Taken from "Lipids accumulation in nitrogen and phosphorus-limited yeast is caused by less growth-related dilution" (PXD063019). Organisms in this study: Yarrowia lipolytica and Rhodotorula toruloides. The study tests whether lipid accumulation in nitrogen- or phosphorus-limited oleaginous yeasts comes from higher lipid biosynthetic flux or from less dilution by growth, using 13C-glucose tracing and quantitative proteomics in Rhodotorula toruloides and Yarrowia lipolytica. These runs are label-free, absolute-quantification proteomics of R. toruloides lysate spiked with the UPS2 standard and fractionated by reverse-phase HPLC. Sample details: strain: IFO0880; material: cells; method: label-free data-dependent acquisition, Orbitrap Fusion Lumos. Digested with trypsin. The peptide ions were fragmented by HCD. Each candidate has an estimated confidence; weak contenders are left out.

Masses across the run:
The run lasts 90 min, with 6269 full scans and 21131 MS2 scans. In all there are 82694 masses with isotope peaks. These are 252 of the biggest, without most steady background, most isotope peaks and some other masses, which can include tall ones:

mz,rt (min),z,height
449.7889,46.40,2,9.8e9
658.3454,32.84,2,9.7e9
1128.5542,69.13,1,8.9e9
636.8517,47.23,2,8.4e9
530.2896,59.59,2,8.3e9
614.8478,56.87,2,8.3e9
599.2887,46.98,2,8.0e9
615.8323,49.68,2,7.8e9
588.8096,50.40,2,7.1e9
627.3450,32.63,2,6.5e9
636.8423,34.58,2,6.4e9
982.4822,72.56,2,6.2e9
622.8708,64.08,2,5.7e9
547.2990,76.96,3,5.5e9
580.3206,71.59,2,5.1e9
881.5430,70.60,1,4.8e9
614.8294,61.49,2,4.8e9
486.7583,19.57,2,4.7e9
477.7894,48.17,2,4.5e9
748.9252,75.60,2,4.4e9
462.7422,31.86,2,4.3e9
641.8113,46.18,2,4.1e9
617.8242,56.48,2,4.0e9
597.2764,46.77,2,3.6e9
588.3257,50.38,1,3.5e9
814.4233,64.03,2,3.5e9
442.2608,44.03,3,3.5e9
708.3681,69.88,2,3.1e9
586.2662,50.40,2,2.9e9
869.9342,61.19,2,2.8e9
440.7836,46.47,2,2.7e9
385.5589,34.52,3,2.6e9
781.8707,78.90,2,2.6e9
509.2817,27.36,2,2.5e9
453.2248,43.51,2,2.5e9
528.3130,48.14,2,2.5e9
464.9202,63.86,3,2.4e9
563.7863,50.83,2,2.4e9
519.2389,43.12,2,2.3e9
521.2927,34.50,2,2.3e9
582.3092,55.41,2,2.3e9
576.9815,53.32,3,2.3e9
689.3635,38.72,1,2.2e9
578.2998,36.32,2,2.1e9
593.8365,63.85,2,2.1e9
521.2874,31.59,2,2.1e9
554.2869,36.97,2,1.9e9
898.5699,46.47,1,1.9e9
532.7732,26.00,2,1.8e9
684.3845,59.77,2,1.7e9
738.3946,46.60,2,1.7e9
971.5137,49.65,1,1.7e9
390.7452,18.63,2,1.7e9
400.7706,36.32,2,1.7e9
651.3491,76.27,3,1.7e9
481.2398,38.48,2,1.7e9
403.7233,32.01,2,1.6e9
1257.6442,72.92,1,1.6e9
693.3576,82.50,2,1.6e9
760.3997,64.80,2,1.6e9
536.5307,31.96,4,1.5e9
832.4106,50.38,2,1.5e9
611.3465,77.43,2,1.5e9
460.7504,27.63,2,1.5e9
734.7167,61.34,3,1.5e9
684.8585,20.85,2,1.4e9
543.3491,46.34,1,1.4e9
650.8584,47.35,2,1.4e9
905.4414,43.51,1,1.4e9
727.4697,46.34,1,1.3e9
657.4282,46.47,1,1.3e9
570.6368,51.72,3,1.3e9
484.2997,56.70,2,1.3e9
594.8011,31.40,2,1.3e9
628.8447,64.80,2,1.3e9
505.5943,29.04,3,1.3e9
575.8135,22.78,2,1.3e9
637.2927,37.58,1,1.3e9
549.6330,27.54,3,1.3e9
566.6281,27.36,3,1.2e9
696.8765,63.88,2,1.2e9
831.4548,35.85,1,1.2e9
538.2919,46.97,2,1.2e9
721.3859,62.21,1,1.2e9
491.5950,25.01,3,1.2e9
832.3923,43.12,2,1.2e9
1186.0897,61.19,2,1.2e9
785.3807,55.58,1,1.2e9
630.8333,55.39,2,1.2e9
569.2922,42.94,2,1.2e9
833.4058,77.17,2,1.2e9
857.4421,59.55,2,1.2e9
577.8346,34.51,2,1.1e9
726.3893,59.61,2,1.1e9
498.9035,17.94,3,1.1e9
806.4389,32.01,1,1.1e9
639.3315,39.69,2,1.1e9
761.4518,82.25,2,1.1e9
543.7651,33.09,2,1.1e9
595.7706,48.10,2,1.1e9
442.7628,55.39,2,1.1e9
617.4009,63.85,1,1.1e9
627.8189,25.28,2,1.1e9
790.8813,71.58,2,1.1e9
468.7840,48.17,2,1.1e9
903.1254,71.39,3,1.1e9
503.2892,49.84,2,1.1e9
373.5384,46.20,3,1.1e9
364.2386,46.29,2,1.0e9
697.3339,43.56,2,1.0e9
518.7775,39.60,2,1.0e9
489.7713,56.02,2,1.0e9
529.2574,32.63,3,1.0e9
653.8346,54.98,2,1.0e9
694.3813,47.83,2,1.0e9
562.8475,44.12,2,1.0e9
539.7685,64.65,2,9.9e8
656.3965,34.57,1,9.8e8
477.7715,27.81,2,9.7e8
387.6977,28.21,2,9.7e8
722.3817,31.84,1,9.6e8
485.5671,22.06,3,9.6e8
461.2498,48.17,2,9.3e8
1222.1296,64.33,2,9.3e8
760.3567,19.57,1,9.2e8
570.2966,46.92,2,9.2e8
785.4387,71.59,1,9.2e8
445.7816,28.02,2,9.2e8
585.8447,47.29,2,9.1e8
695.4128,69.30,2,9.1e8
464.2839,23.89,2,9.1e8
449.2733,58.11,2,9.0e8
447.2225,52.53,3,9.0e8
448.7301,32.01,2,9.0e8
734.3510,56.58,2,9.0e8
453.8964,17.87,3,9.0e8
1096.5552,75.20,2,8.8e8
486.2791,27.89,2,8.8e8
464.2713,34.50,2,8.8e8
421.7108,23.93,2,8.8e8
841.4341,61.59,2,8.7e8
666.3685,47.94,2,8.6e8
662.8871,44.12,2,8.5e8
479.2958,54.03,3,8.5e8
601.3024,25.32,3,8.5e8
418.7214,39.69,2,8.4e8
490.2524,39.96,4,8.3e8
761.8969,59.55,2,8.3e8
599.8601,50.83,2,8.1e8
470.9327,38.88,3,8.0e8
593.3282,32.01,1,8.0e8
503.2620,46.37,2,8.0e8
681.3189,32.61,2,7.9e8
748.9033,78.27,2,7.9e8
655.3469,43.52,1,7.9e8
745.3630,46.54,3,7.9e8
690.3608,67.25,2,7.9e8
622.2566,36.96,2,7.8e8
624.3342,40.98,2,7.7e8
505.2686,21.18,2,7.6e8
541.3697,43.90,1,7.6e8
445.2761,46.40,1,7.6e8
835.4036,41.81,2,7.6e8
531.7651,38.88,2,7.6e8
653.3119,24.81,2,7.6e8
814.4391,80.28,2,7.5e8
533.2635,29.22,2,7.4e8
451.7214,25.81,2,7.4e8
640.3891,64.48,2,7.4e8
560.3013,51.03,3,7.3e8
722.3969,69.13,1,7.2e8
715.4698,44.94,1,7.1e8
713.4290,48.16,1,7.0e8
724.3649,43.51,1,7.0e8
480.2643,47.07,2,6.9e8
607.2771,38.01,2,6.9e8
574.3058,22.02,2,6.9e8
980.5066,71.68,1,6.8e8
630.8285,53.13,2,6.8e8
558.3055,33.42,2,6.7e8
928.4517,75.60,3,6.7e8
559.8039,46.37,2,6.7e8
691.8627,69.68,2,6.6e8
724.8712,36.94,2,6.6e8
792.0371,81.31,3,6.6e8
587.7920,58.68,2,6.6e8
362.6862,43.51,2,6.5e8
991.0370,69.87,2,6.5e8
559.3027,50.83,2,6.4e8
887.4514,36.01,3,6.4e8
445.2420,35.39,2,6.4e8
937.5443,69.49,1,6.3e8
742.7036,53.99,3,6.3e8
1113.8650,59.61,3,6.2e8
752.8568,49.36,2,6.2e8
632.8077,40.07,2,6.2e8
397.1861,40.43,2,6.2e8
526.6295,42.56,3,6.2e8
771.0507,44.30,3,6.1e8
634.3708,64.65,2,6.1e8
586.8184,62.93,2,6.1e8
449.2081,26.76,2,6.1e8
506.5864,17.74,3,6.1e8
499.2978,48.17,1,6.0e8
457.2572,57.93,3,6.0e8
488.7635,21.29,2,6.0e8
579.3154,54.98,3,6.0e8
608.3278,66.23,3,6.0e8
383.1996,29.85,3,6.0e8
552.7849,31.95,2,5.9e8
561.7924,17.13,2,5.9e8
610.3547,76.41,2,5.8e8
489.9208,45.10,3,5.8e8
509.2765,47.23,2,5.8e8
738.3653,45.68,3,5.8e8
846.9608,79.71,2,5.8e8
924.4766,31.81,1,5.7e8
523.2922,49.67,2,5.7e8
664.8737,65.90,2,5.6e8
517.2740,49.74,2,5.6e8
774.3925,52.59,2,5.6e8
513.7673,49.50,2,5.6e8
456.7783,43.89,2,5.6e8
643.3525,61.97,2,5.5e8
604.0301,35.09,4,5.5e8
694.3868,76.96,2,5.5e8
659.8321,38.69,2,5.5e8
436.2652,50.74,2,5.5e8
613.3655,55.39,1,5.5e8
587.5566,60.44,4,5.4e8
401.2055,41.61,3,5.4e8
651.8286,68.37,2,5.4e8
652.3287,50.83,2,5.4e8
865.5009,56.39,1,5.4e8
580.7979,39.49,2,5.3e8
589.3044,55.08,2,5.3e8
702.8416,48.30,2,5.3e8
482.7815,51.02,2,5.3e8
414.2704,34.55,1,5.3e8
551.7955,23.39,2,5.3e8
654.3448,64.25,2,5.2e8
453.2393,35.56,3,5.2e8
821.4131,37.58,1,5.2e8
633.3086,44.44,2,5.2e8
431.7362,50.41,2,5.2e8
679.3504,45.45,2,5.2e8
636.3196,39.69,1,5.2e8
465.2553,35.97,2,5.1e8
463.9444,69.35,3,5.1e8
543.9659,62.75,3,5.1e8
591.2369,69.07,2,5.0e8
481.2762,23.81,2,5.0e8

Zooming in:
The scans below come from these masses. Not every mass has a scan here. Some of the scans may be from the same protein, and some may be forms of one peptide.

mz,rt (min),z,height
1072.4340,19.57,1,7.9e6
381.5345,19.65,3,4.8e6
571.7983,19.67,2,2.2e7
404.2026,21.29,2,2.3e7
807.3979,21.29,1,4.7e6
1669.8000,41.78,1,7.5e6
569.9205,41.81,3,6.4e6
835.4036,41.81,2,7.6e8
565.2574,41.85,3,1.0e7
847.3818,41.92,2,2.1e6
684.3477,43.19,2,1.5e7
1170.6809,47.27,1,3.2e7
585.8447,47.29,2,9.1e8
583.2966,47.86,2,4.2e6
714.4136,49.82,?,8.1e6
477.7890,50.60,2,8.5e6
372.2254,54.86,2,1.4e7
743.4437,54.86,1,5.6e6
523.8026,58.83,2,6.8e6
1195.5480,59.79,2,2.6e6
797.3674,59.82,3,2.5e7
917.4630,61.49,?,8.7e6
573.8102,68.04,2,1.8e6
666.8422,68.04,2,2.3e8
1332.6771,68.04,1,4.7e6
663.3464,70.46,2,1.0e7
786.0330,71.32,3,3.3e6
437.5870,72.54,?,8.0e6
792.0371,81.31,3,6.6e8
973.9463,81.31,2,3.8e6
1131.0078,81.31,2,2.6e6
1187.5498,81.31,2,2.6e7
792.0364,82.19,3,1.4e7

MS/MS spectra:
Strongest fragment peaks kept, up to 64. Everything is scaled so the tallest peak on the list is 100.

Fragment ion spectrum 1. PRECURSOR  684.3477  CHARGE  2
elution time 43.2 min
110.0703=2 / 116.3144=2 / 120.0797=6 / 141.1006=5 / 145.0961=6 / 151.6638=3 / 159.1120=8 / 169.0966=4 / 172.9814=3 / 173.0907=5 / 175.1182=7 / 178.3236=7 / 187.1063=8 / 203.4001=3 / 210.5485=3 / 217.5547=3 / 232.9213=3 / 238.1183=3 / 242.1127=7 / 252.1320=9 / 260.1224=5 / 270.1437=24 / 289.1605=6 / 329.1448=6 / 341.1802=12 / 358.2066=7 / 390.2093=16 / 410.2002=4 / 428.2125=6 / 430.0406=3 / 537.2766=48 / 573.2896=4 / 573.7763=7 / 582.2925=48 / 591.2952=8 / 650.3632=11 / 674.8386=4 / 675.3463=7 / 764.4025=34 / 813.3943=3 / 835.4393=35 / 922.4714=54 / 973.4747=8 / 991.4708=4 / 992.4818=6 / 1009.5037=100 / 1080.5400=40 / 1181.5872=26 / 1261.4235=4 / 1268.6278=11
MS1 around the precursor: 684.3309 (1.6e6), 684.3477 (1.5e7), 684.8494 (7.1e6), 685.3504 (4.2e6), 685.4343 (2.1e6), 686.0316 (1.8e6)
Explained peaks:
175.1182  y1
289.1605  y2
390.2093  y3
537.2766  y4
650.3632  y5
764.4025  y6
835.4393  y7
922.4714  y8
1009.5037  y9
1080.5400  y10
1181.5872  y11
591.2952  y11++
1268.6278  y12
187.1063  b2
992.4818  y9-NH3
582.2925  y11-H2O++
169.0966  b2-H2O
270.1437  b3-H2O
341.1802  b4-H2O
428.2125  b5-H2O
159.1120  a2
675.3463  parent-H2O++
145.0961  int. TA-CO
173.0907  int. TA
242.1127  int. STA-H2O
260.1224  int. STA
120.0797  immonium F
Top hit: VSTASSANIFTNR
Reliability: very strong

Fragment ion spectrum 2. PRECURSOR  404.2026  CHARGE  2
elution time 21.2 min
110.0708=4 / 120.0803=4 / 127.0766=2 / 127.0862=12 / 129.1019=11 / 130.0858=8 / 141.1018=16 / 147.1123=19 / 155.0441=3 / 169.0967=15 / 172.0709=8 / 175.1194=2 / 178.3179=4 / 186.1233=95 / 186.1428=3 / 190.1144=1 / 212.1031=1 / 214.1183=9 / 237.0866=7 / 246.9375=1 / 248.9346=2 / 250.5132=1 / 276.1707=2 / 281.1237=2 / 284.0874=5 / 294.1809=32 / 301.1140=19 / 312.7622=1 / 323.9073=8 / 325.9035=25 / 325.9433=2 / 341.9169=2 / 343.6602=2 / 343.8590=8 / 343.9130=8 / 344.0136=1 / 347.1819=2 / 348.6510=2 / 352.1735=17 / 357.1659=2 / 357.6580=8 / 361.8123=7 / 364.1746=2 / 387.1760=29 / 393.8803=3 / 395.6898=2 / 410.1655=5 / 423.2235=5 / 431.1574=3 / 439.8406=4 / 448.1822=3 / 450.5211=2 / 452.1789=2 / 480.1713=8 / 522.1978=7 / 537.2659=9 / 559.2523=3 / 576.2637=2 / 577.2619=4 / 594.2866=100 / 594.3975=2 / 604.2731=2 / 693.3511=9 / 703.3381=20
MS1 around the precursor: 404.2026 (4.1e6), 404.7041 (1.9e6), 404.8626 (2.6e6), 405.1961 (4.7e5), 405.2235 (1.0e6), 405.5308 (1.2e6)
Explained peaks:
147.1123  y1
294.1809  y2
423.2235  y3
537.2659  y4
594.2866  y5
693.3511  y6
347.1819  y6++
214.1183  b2
129.1019  y1-H2O
130.0858  y1-NH3
276.1707  y2-H2O
577.2619  y5-NH3
186.1233  a2
395.6898  parent-NH3++
172.0709  int. GN
301.1140  int. GNE
448.1822  int. GNEF
120.0803  immonium F
Top hit: NVGNEFK
Reliability: very strong

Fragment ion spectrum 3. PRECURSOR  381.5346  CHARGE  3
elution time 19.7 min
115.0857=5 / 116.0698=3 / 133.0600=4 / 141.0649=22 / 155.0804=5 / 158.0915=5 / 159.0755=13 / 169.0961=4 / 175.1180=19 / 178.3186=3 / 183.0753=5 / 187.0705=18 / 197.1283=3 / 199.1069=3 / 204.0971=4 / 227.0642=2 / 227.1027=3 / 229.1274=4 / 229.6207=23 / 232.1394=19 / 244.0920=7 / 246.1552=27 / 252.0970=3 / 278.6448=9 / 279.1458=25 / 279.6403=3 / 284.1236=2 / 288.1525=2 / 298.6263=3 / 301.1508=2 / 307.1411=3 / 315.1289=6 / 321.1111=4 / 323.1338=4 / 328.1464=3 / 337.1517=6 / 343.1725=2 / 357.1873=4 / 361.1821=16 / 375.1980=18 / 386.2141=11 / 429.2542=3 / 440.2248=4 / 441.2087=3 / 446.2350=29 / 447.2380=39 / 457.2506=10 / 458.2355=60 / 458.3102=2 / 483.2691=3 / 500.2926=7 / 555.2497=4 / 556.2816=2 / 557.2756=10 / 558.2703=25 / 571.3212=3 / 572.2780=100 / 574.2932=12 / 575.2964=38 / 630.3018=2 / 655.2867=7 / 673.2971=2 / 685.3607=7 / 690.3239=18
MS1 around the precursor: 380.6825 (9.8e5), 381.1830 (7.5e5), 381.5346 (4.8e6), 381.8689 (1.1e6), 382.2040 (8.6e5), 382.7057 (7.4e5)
Explained peaks:
175.1180  y1
232.1394  y2
361.1821  y3
458.2355  y4
229.6207  y4++
571.3212  y5
158.0915  b3++
386.2141  b4
457.2506  b5
229.1274  b5++
572.2780  b6
685.3607  b7
343.1725  y3-H2O
441.2087  y4-NH3
440.2248  b5-NH3
555.2497  b6-NH3
429.2542  a5
141.0649  int. AS-H2O
159.0755  int. AS
187.0705  int. AD
199.1069  int. PE-CO
227.1027  int. PE
284.1236  int. PEG
301.1508  int. ASAA
Top hit: RASAADLPEGR
Reliability: very strong

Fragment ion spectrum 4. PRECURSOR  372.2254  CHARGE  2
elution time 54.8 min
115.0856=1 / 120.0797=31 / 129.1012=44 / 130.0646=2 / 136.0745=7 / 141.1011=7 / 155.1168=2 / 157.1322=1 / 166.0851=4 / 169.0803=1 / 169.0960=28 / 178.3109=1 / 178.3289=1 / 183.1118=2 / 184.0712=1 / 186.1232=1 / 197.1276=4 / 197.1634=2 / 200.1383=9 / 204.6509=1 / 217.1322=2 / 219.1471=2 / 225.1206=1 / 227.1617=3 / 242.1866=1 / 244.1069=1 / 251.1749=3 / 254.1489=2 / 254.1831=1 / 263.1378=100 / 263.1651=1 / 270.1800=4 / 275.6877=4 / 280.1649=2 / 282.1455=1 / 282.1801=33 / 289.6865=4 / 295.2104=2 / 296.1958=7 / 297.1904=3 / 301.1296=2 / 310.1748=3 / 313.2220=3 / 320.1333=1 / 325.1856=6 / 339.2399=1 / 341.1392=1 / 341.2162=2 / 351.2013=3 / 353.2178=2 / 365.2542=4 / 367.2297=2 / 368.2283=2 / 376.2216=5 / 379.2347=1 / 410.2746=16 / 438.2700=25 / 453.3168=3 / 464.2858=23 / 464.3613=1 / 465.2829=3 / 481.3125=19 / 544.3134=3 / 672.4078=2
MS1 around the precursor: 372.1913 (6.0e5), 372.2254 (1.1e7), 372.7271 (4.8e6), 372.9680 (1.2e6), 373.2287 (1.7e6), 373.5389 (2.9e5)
Explained peaks:
166.0851  y1
263.1378  y2
376.2216  y3
544.3134  y5
672.4078  y6
200.1383  b2
297.1904  b3
368.2283  b4
481.3125  b5
289.6865  b6++
183.1118  b2-NH3
280.1649  b3-NH3
351.2013  b4-NH3
464.2858  b5-NH3
453.3168  a5
141.1011  int. PA-CO
169.0960  int. PA
282.1801  int. PAL
379.2347  int. PALP
410.2746  int. KPAL
120.0797  immonium F
Top hit: AKPALPF
Reliability: very strong

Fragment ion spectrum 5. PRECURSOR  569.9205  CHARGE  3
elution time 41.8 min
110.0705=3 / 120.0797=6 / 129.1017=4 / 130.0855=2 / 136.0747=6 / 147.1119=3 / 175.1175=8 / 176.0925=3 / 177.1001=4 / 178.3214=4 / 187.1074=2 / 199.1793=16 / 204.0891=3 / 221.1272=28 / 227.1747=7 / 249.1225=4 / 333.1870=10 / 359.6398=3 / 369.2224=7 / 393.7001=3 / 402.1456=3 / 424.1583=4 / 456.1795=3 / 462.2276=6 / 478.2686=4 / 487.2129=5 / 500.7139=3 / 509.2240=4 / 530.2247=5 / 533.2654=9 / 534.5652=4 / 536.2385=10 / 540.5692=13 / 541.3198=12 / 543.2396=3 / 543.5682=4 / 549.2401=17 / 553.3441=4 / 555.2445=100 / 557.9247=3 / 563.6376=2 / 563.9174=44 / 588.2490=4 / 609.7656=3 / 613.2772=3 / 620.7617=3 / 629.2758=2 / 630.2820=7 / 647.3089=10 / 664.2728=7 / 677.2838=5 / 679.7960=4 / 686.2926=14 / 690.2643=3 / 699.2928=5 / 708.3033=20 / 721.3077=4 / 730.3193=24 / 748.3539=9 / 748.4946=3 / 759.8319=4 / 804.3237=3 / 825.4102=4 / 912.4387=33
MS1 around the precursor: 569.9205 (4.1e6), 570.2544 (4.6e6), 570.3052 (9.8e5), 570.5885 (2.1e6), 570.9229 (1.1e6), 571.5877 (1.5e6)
Explained peaks:
175.1175  y1
333.1870  y3
462.2276  y4
533.2654  y5
647.3089  y6
748.3539  y7
629.2758  y11++
679.7960  y12++
730.3193  y13++
487.2129  y13+++
536.2385  y14+++
249.1225  b2
630.2820  y6-NH3
620.7617  y11-NH3++
721.3077  y13-H2O++
221.1272  a2
563.9174  parent-H2O+++
120.0797  immonium F
Top hit: TFTTQETITNAESAR plus a calcium ion in place of two protons (+37.947 Da), site not determined
Reliability: strong

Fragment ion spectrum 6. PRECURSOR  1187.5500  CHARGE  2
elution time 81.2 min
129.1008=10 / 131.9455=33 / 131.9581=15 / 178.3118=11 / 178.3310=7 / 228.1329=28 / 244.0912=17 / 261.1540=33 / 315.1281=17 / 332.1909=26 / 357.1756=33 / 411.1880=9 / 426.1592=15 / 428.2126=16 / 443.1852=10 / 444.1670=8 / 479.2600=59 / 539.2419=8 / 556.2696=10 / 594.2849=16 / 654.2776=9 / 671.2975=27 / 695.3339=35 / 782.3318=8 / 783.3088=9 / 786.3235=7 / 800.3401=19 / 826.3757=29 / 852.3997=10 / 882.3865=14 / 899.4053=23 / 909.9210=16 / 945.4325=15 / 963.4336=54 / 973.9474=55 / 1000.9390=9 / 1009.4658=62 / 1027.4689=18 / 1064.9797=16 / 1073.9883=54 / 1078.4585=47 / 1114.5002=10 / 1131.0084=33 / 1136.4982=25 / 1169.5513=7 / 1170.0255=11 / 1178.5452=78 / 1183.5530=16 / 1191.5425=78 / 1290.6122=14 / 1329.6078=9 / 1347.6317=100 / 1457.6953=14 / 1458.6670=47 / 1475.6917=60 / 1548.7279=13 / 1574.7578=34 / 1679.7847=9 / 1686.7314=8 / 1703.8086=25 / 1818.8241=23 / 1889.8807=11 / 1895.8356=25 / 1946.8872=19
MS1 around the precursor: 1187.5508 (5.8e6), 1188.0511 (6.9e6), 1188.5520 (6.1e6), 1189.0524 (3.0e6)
Explained peaks:
261.1540  y2
332.1909  y3
479.2600  y4
594.2849  y5
695.3339  y6
826.3757  y7
963.4336  y8
1078.4585  y9
1191.5425  y10
1290.6122  y11
1347.6317  y12
1475.6917  y13
1574.7578  y14
1703.8086  y15
852.3997  y15++
1818.8241  y16
909.9210  y16++
1889.8807  y17
945.4325  y17++
1946.8872  y18
973.9474  y18++
1009.4658  y19++
1073.9883  y20++
1131.0084  y21++
228.1329  b2
357.1756  b3
428.2126  b4
556.2696  b6
671.2975  b7
800.3401  b8
899.4053  b9
1027.4689  b10
1183.5530  b12
1548.7279  b15
1679.7847  b16
1895.8356  b18
1114.5002  b21++
129.1008  y1-H2O
1329.6078  y12-H2O
1457.6953  y13-H2O
1458.6670  y13-NH3
1000.9390  y19-NH3++
1064.9797  y20-H2O++
411.1880  b4-NH3
539.2419  b6-NH3
654.2776  b7-NH3
782.3318  b8-H2O
783.3088  b8-NH3
882.3865  b9-NH3
1178.5452  parent-H2O++
244.0912  int. NE
315.1281  int. NEA
Top hit: INEAGADEVQGVLDHMTDFANK
Reliability: very strong

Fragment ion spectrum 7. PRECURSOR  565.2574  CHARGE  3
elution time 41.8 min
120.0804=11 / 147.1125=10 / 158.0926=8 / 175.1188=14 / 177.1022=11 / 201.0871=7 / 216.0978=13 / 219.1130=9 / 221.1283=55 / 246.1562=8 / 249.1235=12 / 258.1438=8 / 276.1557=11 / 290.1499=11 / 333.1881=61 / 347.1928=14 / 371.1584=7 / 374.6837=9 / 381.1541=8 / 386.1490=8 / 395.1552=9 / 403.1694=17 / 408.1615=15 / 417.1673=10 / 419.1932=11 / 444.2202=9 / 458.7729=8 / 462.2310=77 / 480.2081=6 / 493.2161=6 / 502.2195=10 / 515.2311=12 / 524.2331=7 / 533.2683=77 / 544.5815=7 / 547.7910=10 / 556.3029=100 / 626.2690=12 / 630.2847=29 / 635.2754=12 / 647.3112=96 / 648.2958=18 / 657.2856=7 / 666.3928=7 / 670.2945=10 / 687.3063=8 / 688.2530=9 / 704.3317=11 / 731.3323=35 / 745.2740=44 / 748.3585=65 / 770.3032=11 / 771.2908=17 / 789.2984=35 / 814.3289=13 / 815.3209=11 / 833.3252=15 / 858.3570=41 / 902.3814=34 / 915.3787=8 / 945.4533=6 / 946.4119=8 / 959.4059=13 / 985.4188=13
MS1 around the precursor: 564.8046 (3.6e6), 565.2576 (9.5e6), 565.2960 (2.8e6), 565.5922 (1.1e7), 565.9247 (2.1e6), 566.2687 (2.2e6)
Compared with scan 5, this peptide measures about 13.99 Da lighter. Shared peaks include that scan's b2, y1, y3, y4, y5, y6 and y7.
Explained peaks:
175.1188  y1
246.1562  y2
333.1881  y3
462.2310  y4
533.2683  y5
647.3112  y6
748.3585  y7
374.6837  y7++
249.1235  b2
833.3252  b7
946.4119  b8
158.0926  y1-NH3
444.2202  y4-H2O
630.2847  y6-NH3
731.3323  y7-NH3
815.3209  b7-H2O
221.1283  a2
201.0871  int. AE
216.0978  int. TN
120.0804  immonium F
Top hit: TFTTQETITNAESAR and an aluminium ion in place of three protons (+23.958 Da), position not fixed by the fragments
Reliability: strong

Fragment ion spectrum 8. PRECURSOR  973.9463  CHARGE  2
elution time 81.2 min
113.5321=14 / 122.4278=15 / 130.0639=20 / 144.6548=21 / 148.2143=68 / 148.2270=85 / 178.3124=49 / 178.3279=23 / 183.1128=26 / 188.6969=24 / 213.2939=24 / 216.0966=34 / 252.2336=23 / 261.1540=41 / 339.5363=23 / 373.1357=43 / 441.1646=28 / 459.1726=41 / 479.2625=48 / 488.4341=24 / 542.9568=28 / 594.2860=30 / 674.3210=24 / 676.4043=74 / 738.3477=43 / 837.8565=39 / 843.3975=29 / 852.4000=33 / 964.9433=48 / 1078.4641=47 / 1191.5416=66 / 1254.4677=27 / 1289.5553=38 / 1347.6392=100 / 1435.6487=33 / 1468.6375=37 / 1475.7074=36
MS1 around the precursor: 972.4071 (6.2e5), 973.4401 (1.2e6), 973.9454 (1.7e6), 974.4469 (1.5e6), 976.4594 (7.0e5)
Compared with scan 6, this peptide measures about 427.21 Da lighter. The two peak together, so the shorter may have broken off the longer in the ion source. Recurring here: that scan's y2, y4, y5, y9, y10, y12, y13 and y15++. Shifted by that mass: scan 6's b8 to 373.1357 (b4 here), b18 to 1468.6375 (b14 here).
Explained peaks:
261.1540  y2
479.2625  y4
594.2860  y5
1078.4641  y9
1191.5416  y10
1347.6392  y12
674.3210  y12++
1475.7074  y13
738.3477  y13++
852.4000  y15++
373.1357  b4
1468.6375  b14
843.3975  y15-H2O++
216.0966  a3
964.9433  parent-H2O++
Top hit: GADEVQGVLDHMTDFANK
Reliability: very strong

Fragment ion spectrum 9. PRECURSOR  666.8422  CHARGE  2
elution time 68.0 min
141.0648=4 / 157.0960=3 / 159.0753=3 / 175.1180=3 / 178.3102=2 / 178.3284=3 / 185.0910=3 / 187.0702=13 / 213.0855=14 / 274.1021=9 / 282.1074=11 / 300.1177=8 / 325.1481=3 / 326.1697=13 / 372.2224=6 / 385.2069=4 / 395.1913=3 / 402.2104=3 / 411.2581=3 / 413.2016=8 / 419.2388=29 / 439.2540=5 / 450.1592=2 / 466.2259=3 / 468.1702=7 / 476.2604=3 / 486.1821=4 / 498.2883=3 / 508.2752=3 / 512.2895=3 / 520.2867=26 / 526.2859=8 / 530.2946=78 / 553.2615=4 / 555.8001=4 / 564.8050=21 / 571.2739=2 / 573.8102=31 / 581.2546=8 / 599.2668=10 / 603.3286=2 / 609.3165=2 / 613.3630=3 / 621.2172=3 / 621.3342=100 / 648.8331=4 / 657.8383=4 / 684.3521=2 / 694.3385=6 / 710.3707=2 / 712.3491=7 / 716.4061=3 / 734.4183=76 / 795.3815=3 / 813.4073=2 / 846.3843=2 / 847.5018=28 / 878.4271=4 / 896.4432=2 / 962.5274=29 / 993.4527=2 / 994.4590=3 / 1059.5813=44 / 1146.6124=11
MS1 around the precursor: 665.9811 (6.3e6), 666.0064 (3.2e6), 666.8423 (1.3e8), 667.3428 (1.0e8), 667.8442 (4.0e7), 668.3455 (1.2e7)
Explained peaks:
175.1180  y1
419.2388  y3
520.2867  y4
621.3342  y5
734.4183  y6
847.5018  y7
962.5274  y8
1059.5813  y9
530.2946  y9++
1146.6124  y10
573.8102  y10++
187.0702  b2
274.1021  b3
486.1821  b5
599.2668  b6
712.3491  b7
402.2104  y3-NH3
603.3286  y5-H2O
716.4061  y6-H2O
564.8050  y10-H2O++
468.1702  b5-H2O
581.2546  b6-H2O
694.3385  b7-H2O
795.3815  b8-H2O
159.0753  a2
571.2739  a6
684.3521  a7
657.8383  parent-H2O++
157.0960  int. SP-CO
185.0910  int. SP
213.0855  int. PD
282.1074  int. DSP-H2O
300.1177  int. DSP
326.1697  int. PDL
413.2016  int. SPDL
439.2540  int. PDLL
Top hit: ADSPDLLTTPFR
Reliability: very strong
Probable co-eluting peptide: YWRDPGAFVQYAGIPGAK (3+), giving y4 372.2224, y7 613.3630, b7 846.3843, b8 993.4527

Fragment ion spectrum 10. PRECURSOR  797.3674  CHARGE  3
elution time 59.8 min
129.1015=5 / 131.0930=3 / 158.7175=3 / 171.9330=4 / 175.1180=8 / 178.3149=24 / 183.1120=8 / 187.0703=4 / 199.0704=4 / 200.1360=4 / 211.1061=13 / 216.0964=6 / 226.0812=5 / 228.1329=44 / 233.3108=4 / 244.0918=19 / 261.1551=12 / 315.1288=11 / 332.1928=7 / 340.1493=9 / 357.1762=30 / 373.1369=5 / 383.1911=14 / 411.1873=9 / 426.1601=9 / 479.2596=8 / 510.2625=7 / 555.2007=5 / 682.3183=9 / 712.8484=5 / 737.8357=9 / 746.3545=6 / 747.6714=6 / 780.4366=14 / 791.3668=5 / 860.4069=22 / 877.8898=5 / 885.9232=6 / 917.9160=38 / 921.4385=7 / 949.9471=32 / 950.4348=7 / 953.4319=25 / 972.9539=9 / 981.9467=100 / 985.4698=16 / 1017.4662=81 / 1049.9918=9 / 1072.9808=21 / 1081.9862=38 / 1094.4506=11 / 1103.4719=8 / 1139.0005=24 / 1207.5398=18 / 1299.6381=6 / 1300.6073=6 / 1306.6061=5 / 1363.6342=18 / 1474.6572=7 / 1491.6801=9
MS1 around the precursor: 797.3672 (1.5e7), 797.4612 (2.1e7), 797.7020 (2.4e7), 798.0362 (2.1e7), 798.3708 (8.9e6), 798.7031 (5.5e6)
Against scan 6, the neutral mass is about 15.99 Da heavier. Shared peaks include scan 6's b2, b3, y2, y3 and y4. Shifted by that mass: that scan's y9 to 1094.4506, y10 to 1207.5398, y11 to 1306.6061, y12 to 1363.6342, y13 to 1491.6801.
Explained peaks:
261.1551  y2
332.1928  y3
479.2596  y4
1094.4506  y9
1207.5398  y10
1306.6061  y11
1363.6342  y12
682.3183  y12++
1491.6801  y13
746.3545  y13++
860.4069  y15++
917.9160  y16++
953.4319  y17++
981.9467  y18++
1017.4662  y19++
1081.9862  y20++
1139.0005  y21++
228.1329  b2
357.1762  b3
129.1015  y1-H2O
1299.6381  y12-CH4SO
1474.6572  y13-NH3
737.8357  y13-NH3++
885.9232  y16-CH4SO++
921.4385  y17-CH4SO++
949.9471  y18-CH4SO++
985.4698  y19-CH4SO++
1049.9918  y20-CH4SO++
1072.9808  y20-H2O++
211.1061  b2-NH3
340.1493  b3-NH3
411.1873  b4-NH3
200.1360  a2
791.3668  parent-H2O+++
187.0703  int. AD
216.0964  int. NE-CO
226.0812  int. NE-H2O
244.0918  int. NE
315.1288  int. NEA
373.1369  int. GADE
Top hit: INEAGADEVQGVLDHM[Oxidation]TDFANK
Reliability: very strong

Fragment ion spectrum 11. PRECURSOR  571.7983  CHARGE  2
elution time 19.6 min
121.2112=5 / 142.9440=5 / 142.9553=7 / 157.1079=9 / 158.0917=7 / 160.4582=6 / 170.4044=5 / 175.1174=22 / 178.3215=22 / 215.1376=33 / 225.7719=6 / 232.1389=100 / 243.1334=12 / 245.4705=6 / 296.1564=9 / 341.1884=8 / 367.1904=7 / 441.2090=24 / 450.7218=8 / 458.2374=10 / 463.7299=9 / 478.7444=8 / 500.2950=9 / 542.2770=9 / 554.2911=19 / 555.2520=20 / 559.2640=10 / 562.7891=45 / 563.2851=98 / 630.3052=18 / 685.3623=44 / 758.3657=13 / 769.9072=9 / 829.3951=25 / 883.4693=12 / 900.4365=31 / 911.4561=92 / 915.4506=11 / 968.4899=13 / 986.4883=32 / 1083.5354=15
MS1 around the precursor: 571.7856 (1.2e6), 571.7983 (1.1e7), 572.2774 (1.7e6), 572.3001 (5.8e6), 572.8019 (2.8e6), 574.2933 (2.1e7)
The same neutral mass as scan 3, in a different charge state and at about the same time. Recurring here: that scan's b7, y1, y2 and y4.
Explained peaks:
175.1174  y1
232.1389  y2
458.2374  y4
915.4506  y9
986.4883  y10
685.3623  b7
911.4561  b9
968.4899  b10
157.1079  y1-H2O
158.0917  y1-NH3
441.2090  y4-NH3
554.2911  y5-NH3
555.2520  b6-NH3
562.7891  parent-H2O++
563.2851  parent-NH3++
Top hit: RASAADLPEGR
Reliability: very strong
Probable co-eluting peptide: EIAAQAMSHGK (2+), giving b2 243.1334, y5 559.2640, y6 630.3052, y8 829.3951, y9 900.4365

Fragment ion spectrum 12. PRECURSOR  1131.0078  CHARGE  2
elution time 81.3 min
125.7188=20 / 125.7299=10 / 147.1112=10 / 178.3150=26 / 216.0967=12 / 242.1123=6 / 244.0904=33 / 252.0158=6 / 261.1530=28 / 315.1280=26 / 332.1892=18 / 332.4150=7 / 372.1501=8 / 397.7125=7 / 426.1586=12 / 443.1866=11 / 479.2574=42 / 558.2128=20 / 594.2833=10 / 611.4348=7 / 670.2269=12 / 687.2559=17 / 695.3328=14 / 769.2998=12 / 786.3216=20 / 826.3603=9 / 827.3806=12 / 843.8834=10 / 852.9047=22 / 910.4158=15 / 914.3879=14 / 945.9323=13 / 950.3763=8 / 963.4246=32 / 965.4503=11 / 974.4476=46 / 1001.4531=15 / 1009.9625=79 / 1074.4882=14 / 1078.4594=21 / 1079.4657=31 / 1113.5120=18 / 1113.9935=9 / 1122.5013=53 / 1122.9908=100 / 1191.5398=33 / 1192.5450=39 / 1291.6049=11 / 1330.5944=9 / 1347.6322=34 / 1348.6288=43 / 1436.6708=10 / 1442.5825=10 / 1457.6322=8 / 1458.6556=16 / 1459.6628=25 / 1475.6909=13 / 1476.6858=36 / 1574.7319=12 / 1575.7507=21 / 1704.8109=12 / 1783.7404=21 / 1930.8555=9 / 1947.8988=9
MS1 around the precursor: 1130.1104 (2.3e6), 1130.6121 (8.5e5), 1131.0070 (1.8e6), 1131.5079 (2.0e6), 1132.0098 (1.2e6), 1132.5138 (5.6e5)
Against scan 6, the neutral mass is about 113.08 Da lighter. The two peak together, so the shorter may have broken off the longer in the ion source. Recurring here: that scan's y6, y7, y8, y9, y10, y12, y13 and y14. Shifted by that mass: that scan's b3 to 244.0904 (b2 here), b4 to 315.1280 (b3 here), b6 to 443.1866 (b5 here), b7 to 558.2128 (b6 here), b8 to 687.2559 (b7 here).
Explained peaks:
147.1112  y1
261.1530  y2
332.1892  y3
479.2574  y4
594.2833  y5
695.3328  y6
826.3603  y7
963.4246  y8
1078.4594  y9
1191.5398  y10
1347.6322  y12
1475.6909  y13
1574.7319  y14
244.0904  b2
315.1280  b3
372.1501  b4
443.1866  b5
558.2128  b6
687.2559  b7
786.3216  b8
914.3879  b9
1330.5944  y12-NH3
1458.6556  y13-NH3
843.8834  y15-NH3++
426.1586  b5-NH3
670.2269  b7-NH3
769.2998  b8-NH3
216.0967  a2
1122.5013  parent-NH3++
1192.5450  y10 isotope
1348.6288  y12 isotope
1459.6628  y13-NH3 isotope
Top hit: NEAGADEVQGVLDHMTDFANK
Reliability: very strong

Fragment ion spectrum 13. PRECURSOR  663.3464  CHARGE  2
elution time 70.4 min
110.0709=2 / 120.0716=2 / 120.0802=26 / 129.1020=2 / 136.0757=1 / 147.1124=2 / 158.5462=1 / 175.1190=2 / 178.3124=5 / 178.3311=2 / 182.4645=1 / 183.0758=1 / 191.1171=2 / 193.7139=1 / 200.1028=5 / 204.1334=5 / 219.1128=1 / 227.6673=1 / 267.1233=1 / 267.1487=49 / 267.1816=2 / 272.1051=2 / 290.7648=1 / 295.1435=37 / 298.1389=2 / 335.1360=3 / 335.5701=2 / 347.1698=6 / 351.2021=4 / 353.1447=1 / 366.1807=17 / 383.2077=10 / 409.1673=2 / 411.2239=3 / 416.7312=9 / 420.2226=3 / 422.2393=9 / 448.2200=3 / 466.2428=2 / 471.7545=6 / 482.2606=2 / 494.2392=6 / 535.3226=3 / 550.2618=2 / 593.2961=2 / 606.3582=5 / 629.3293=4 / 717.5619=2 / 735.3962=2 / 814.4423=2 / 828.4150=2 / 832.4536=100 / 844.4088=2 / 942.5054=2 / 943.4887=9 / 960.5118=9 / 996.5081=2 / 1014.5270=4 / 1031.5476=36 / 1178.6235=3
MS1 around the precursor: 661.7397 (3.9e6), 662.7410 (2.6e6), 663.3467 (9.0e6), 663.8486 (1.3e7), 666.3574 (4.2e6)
Explained peaks:
147.1124  y1
204.1334  y2
351.2021  y3
422.2393  y4
535.3226  y5
606.3582  y6
735.3962  y7
832.4536  y8
416.7312  y8++
960.5118  y9
1031.5476  y10
1178.6235  y11
295.1435  b2
366.1807  b3
494.2392  b4
129.1020  y1-H2O
814.4423  y8-H2O
942.5054  y9-H2O
943.4887  y9-NH3
471.7545  y9-H2O++
1014.5270  y10-NH3
267.1487  a2
466.2428  a4
191.1171  int. FA-CO
200.1028  int. AQ
219.1128  int. FA
298.1389  int. PEA
347.1698  int. FAQ
411.2239  int. PEAL
482.2606  int. PEALA
629.3293  int. PEALAF
120.0802  immonium F
Top hit: FFAQPEALAFGK
Reliability: very strong

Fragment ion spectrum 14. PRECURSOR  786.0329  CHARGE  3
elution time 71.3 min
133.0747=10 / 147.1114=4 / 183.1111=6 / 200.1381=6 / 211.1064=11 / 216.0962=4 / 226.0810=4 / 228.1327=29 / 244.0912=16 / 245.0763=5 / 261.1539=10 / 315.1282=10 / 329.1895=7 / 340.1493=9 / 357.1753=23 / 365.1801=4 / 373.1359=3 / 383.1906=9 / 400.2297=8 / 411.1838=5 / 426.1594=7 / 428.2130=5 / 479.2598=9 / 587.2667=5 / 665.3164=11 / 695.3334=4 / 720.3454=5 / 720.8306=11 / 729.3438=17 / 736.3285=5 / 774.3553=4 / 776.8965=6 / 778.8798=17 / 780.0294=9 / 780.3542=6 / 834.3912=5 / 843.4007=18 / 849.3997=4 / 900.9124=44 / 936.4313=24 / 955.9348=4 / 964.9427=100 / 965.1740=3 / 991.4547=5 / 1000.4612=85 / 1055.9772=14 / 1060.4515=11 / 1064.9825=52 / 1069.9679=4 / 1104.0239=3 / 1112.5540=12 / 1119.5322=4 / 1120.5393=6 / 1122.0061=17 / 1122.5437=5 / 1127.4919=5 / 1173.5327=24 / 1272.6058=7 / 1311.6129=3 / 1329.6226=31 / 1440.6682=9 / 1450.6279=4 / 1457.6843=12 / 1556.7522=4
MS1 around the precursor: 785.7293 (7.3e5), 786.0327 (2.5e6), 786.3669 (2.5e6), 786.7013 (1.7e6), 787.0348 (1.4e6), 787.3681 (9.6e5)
Compared with scan 6, the neutral mass is about 18.01 Da lighter. The peaks in common include that scan's b2, b3, b4, y2, y4 and y6. Shifted by that mass: that scan's y9 to 1060.4515, y10 to 1173.5327, y11 to 1272.6058, y12 to 1329.6226, y13 to 1457.6843.
Explained peaks:
147.1114  y1
261.1539  y2
479.2598  y4
695.3334  y6
1060.4515  y9
1173.5327  y10
587.2667  y10++
1272.6058  y11
1329.6226  y12
665.3164  y12++
1457.6843  y13
729.3438  y13++
1556.7522  y14
778.8798  y14++
843.4007  y15++
900.9124  y16++
936.4313  y17++
964.9427  y18++
1000.4612  y19++
1064.9825  y20++
1122.0061  y21++
228.1327  b2
357.1753  b3
428.2130  b4
1311.6129  y12-H2O
1440.6682  y13-NH3
720.3454  y13-H2O++
720.8306  y13-NH3++
834.3912  y15-H2O++
955.9348  y18-H2O++
991.4547  y19-H2O++
1055.9772  y20-H2O++
211.1064  b2-NH3
340.1493  b3-NH3
411.1838  b4-NH3
200.1381  a2
780.0294  parent-H2O+++
780.3542  parent-NH3+++
216.0962  int. NE-CO
226.0810  int. NE-H2O
244.0912  int. NE
245.0763  int. DE
315.1282  int. NEA
373.1359  int. GADE
Top hit: INEAGADEVQGVLD[Dehydrated]HMTDFANK
Reliability: moderate
Could also be: INEAGADEVQGVLDHMT[Dehydrated]DFANK [very weak]; INEAGADEVQGVLDHMTD[Dehydrated]FANK [very weak]
Same sequence; the site is what is uncertain.

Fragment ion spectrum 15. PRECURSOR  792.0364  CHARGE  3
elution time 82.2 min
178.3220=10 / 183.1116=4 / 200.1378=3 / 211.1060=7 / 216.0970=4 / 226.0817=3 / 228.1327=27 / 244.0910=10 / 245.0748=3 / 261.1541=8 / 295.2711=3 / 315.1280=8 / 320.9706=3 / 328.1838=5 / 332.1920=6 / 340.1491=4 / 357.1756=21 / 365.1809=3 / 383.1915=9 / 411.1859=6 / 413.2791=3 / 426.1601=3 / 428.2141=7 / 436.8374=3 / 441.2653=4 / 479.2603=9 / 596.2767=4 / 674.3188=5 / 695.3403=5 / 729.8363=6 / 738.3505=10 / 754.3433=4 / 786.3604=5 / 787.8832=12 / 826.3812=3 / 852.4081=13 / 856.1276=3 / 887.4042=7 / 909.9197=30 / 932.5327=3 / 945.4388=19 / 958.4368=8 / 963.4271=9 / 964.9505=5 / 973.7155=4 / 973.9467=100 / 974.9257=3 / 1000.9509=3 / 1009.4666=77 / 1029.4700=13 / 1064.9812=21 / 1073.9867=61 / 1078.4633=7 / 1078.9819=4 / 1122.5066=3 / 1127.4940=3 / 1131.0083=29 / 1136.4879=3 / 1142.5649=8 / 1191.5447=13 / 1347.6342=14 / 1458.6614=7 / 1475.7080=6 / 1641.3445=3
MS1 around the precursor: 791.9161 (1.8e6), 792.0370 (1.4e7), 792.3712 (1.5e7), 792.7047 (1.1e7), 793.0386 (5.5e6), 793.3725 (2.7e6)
Same neutral mass as scan 6, in a different charge state. The peaks in common include that scan's y12, y15++, y16++, y17++, y18++, y19++, y20++ and y21++.
Explained peaks:
261.1541  y2
332.1920  y3
479.2603  y4
695.3403  y6
826.3812  y7
963.4271  y8
1078.4633  y9
1191.5447  y10
596.2767  y10++
1347.6342  y12
674.3188  y12++
738.3505  y13++
787.8832  y14++
852.4081  y15++
909.9197  y16++
945.4388  y17++
973.9467  y18++
1009.4666  y19++
1073.9867  y20++
1131.0083  y21++
754.3433  y21+++
228.1327  b2
357.1756  b3
428.2141  b4
1458.6614  y13-NH3
729.8363  y13-NH3++
964.9505  y18-H2O++
1000.9509  y19-NH3++
1064.9812  y20-H2O++
1122.5066  y21-NH3++
211.1060  b2-NH3
340.1491  b3-NH3
411.1859  b4-NH3
200.1378  a2
786.3604  parent-NH3+++
216.0970  int. NE-CO
226.0817  int. NE-H2O
244.0910  int. NE
245.0748  int. DE
315.1280  int. NEA
328.1838  int. VLD
Top hit: INEAGADEVQGVLDHMTDFANK
Reliability: very strong

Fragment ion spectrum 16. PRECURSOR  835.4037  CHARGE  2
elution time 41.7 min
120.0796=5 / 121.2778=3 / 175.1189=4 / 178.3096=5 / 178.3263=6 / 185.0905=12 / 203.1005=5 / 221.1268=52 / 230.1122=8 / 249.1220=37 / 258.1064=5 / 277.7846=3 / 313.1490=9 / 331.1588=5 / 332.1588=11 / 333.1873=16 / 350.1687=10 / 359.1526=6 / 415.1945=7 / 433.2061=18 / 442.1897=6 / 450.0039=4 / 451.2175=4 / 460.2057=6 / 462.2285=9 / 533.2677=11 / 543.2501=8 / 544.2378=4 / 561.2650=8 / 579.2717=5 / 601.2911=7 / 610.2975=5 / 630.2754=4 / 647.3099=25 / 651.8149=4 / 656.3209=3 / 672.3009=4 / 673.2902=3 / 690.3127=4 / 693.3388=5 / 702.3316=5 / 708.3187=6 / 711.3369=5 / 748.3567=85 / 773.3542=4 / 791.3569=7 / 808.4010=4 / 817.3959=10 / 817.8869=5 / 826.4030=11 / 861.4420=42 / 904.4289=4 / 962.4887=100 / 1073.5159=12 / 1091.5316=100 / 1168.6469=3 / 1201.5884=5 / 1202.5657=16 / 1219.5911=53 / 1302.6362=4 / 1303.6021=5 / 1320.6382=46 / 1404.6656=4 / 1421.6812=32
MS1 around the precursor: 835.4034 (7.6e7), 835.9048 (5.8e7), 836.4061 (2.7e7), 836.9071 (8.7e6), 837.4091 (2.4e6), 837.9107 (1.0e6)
Relative to scan 7, the neutral mass is about 23.96 Da lighter. Recurring here: scan 7's b2, y1, y3, y4, y5, y6 and y7.
Explained peaks:
175.1189  y1
333.1873  y3
462.2285  y4
533.2677  y5
647.3099  y6
748.3567  y7
861.4420  y8
962.4887  y9
1091.5316  y10
1219.5911  y11
610.2975  y11++
1320.6382  y12
1421.6812  y13
249.1220  b2
350.1687  b3
451.2175  b4
579.2717  b5
708.3187  b6
630.2754  y6-NH3
1073.5159  y10-H2O
1201.5884  y11-H2O
1202.5657  y11-NH3
601.2911  y11-H2O++
1302.6362  y12-H2O
1303.6021  y12-NH3
651.8149  y12-H2O++
1404.6656  y13-NH3
332.1588  b3-H2O
433.2061  b4-H2O
561.2650  b5-H2O
690.3127  b6-H2O
791.3569  b7-H2O
904.4289  b8-H2O
221.1268  a2
826.4030  parent-H2O++
185.0905  int. TT-H2O
203.1005  int. TT
230.1122  int. TQ
258.1064  int. QE
313.1490  int. TTQ-H2O
331.1588  int. TTQ
359.1526  int. TQE
460.2057  int. TTQE
120.0796  immonium F
Top hit: TFTTQETITNAESAR
Reliability: very strong

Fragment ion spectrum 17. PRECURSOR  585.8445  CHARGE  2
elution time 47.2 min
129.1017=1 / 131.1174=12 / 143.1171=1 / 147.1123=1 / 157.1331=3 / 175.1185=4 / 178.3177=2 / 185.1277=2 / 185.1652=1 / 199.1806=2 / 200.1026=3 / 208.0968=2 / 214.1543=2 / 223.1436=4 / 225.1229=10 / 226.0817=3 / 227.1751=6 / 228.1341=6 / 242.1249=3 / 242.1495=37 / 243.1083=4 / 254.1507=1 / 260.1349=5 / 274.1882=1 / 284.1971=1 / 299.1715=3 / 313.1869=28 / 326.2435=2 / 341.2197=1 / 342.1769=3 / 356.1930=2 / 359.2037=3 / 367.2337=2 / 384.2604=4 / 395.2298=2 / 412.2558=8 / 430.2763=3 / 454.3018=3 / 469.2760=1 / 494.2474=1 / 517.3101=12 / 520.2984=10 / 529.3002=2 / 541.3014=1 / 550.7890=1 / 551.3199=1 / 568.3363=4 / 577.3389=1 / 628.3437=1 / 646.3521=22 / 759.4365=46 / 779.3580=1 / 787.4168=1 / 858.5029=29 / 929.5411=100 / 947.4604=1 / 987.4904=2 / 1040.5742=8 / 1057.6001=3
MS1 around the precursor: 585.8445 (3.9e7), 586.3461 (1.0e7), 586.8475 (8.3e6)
Explained peaks:
175.1185  y1
274.1882  y2
430.2763  y4
517.3101  y5
646.3521  y6
759.4365  y7
858.5029  y8
929.5411  y9
1057.6001  y10
529.3002  y10++
242.1495  b2
313.1869  b3
412.2558  b4
628.3437  y6-H2O
1040.5742  y10-NH3
520.2984  y10-H2O++
225.1229  b2-NH3
395.2298  b4-NH3
214.1543  a2
384.2604  a4
200.1026  int. QA
284.1971  int. AVI
299.1715  int. QAV
Top hit: IQAVIESGVVR
Reliability: very strong

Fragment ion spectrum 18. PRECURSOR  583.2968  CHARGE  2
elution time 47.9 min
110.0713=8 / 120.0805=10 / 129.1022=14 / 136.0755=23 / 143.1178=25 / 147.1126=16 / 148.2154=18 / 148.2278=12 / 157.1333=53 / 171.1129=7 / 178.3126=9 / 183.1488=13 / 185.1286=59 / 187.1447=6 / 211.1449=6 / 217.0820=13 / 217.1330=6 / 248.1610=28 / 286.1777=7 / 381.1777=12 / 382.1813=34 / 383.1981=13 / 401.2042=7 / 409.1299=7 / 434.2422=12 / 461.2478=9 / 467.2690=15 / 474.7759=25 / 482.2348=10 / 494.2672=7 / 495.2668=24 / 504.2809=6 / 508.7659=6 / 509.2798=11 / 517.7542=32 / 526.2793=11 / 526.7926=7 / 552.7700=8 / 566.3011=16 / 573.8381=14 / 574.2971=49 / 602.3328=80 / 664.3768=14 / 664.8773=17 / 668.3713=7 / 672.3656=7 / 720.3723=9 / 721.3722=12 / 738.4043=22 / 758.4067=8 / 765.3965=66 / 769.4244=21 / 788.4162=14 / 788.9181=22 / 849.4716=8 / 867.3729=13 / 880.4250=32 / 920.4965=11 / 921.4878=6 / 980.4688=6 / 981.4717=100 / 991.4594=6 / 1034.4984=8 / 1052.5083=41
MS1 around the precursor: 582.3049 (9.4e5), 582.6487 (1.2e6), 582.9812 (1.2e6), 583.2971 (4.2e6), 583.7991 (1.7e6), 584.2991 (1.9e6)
Explained peaks:
147.1126  y1
248.1610  y2
434.2422  y3
602.3328  y5
765.3965  y6
383.1981  y6++
880.4250  y7
981.4717  y8
1052.5083  y9
185.1286  b2
286.1777  b3
401.2042  b4
129.1022  y1-H2O
482.2348  y8-H2O++
1034.4984  y9-H2O
517.7542  y9-H2O++
157.1333  a2
574.2971  parent-H2O++
217.0820  int. TD
136.0755  immonium Y
Top hit: LATDYPAWTK
Reliability: very strong

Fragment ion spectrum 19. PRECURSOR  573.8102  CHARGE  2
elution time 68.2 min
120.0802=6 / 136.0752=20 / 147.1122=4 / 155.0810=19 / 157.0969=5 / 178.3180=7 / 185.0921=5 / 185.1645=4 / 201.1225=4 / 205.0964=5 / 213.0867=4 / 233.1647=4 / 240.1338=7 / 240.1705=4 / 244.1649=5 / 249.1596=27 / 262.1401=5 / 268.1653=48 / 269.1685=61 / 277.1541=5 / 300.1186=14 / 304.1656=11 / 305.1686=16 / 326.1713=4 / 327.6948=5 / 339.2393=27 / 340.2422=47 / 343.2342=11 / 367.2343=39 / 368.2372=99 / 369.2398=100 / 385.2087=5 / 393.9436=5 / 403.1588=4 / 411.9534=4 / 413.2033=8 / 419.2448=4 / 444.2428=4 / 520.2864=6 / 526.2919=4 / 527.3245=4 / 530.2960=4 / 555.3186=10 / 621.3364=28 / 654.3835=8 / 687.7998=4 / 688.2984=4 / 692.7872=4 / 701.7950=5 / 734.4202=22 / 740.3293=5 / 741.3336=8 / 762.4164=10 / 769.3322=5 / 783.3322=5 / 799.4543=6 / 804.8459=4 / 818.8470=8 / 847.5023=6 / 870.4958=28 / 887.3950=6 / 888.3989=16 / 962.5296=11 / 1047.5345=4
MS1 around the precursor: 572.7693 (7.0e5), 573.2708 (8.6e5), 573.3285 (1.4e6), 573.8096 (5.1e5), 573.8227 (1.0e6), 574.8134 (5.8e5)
Relative to scan 9, this peptide measures about 186.06 Da lighter. The two peak together, so the shorter may have broken off the longer in the ion source. Shared peaks include scan 9's y3, y4, y5, y6, y7, y8 and y9++. Shifted by that mass: scan 9's b5 to 300.1186 (b3 here), b6 to 413.2033 (b4 here), b7 to 526.2919 (b5 here).
Explained peaks:
419.2448  y3
520.2864  y4
621.3364  y5
734.4202  y6
847.5023  y7
962.5296  y8
530.2960  y9++
185.0921  b2
300.1186  b3
413.2033  b4
526.2919  b5
157.0969  a2
385.2087  a4
120.0802  immonium F
Top hit: SPDLLTTPFR
Reliability: strong

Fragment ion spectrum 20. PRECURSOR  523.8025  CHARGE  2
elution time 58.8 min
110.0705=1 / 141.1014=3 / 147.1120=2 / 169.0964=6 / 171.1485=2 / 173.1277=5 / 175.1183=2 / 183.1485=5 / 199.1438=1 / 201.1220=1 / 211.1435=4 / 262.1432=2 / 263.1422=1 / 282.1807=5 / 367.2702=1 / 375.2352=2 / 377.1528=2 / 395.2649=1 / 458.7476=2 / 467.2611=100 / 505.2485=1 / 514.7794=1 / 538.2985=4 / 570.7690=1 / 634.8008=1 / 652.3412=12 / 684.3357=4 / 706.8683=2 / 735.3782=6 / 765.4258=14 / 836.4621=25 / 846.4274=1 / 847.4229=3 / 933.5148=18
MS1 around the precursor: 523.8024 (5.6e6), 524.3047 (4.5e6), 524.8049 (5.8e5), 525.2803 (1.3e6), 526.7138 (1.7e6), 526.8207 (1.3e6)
Explained peaks:
175.1183  y1
375.2352  y3
538.2985  y4
652.3412  y5
765.4258  y6
836.4621  y7
933.5148  y8
467.2611  y8++
211.1435  b2
282.1807  b3
395.2649  b4
458.7476  y8-NH3++
183.1485  a2
367.2702  a4
141.1014  int. PA-CO
169.0964  int. PA
173.1277  int. LS-CO
201.1220  int. LS
Top hit: IPALNYLSR
Reliability: very strong

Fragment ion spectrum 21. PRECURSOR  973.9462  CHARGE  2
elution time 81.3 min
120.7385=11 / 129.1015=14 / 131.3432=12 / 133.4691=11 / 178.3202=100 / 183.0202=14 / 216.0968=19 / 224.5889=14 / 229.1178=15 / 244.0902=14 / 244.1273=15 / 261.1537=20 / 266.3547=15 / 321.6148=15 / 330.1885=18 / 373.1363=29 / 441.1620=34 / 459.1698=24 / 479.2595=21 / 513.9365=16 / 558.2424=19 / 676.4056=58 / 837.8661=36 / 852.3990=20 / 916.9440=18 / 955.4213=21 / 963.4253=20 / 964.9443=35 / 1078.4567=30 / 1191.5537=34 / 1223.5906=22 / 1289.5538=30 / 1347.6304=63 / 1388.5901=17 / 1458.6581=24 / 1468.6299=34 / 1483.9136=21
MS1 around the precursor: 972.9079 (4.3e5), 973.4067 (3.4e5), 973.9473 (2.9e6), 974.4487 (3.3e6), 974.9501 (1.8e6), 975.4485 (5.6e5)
The same precursor as scan 8 and at about the same time. Shared peaks include scan 8's b4, b14, y2, y4, y9, y10, y12 and y15++.
Explained peaks:
261.1537  y2
479.2595  y4
963.4253  y8
1078.4567  y9
1191.5537  y10
1347.6304  y12
852.3990  y15++
244.0902  b3
373.1363  b4
1468.6299  b14
129.1015  y1-H2O
244.1273  y2-NH3
1458.6581  y13-NH3
216.0968  a3
964.9443  parent-H2O++
229.1178  int. EV
Top hit: GADEVQGVLDHMTDFANK
Reliability: strong

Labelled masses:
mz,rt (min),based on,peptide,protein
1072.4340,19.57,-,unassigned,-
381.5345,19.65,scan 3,RASAADLPEGR,Large ribosomal subunit protein mL59 domain-containing protein (A0A0K3C462)
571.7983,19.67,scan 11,RASAADLPEGR,Large ribosomal subunit protein mL59 domain-containing protein (A0A0K3C462)
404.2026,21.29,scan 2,NVGNEFK,Glucose-6-phosphate isomerase (A0A2T0A2N0)
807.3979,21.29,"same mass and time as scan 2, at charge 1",NVGNEFK,Glucose-6-phosphate isomerase (A0A2T0A2N0)
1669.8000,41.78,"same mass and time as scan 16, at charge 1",TFTTQETITNAESAR,Glucose-6-phosphate isomerase (A0A2T0A2N0)
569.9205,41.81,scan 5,TFTTQETITNAESAR with a calcium ion in place of two protons (+37.947 Da) (unlocalised),Glucose-6-phosphate isomerase (A0A2T0A2N0)
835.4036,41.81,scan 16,TFTTQETITNAESAR,Glucose-6-phosphate isomerase (A0A2T0A2N0)
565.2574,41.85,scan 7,"TFTTQETITNAESAR plus an aluminium ion in place of three protons (+23.958 Da), site not determined",Glucose-6-phosphate isomerase (A0A2T0A2N0)
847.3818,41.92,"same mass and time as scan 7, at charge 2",TFTTQETITNAESAR with an aluminium ion in place of three protons (+23.958 Da) (unlocalised),Glucose-6-phosphate isomerase (A0A2T0A2N0)
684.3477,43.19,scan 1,VSTASSANIFTNR,"Dopey, N-terminal-domain containing protein (A0A0K3C9K5)"
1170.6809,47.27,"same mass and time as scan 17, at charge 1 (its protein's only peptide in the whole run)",IQAVIESGVVR,Importin subunit alpha (A0A0K3CCF3) (rests on one peptide)
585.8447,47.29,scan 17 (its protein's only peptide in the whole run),IQAVIESGVVR,Importin subunit alpha (A0A0K3CCF3) (rests on one peptide)
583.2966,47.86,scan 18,LATDYPAWTK,Glucose-6-phosphate isomerase (A0A2T0A2N0)
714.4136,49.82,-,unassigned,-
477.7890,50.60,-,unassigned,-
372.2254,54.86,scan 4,AKPALPF,Large ribosomal subunit protein mL59 domain-containing protein (A0A0K3C462)
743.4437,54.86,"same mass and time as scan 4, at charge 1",AKPALPF,Large ribosomal subunit protein mL59 domain-containing protein (A0A0K3C462)
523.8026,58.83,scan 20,IPALNYLSR,"Dopey, N-terminal-domain containing protein (A0A0K3C9K5)"
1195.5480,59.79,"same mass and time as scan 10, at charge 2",INEAGADEVQGVLDHM[Oxidation]TDFANK,Glucose-6-phosphate isomerase (A0A2T0A2N0)
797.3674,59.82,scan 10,INEAGADEVQGVLDHM[Oxidation]TDFANK,Glucose-6-phosphate isomerase (A0A2T0A2N0)
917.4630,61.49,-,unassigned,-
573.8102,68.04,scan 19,SPDLLTTPFR,Large ribosomal subunit protein mL59 domain-containing protein (A0A0K3C462)
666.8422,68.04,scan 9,ADSPDLLTTPFR,Large ribosomal subunit protein mL59 domain-containing protein (A0A0K3C462)
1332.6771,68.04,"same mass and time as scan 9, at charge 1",ADSPDLLTTPFR,Large ribosomal subunit protein mL59 domain-containing protein (A0A0K3C462)
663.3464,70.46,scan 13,FFAQPEALAFGK,Glucose-6-phosphate isomerase (A0A2T0A2N0)
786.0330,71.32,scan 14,INEAGADEVQGVLD[Dehydrated]HMTDFANK (site uncertain),Glucose-6-phosphate isomerase (A0A2T0A2N0)
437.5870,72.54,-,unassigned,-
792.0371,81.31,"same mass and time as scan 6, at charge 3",INEAGADEVQGVLDHMTDFANK,Glucose-6-phosphate isomerase (A0A2T0A2N0)
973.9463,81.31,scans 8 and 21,GADEVQGVLDHMTDFANK,Glucose-6-phosphate isomerase (A0A2T0A2N0)
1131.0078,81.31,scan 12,NEAGADEVQGVLDHMTDFANK,Glucose-6-phosphate isomerase (A0A2T0A2N0)
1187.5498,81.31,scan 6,INEAGADEVQGVLDHMTDFANK,Glucose-6-phosphate isomerase (A0A2T0A2N0)
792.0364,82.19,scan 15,INEAGADEVQGVLDHMTDFANK,Glucose-6-phosphate isomerase (A0A2T0A2N0)

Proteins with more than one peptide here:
- Scans 1 and 20: 2 peptides of Dopey, N-terminal-domain containing protein (FGENESH: predicted gene_2.245, A0A0K3C9K5). These scans cover residues 250-258 and 1615-1627 of its 1877 residues.
- Scans 2, 5, 6, 7, 8, 10, 12, 13, 14, 15, 16, 18 and 21: 7 peptides of Glucose-6-phosphate isomerase (AAT19DRAFT_9589, A0A2T0A2N0). These scans cover residues 5-14, 109-137, 214-228 and 431-442 of its 551 residues.
- Scans 3, 4, 9, 11 and 19: 4 peptides of Large ribosomal subunit protein mL59 domain-containing protein (FGENESH: predicted gene_1.215, A0A0K3C462). These scans cover residues 30-41, 92-102 and 177-183 of its 183 residues.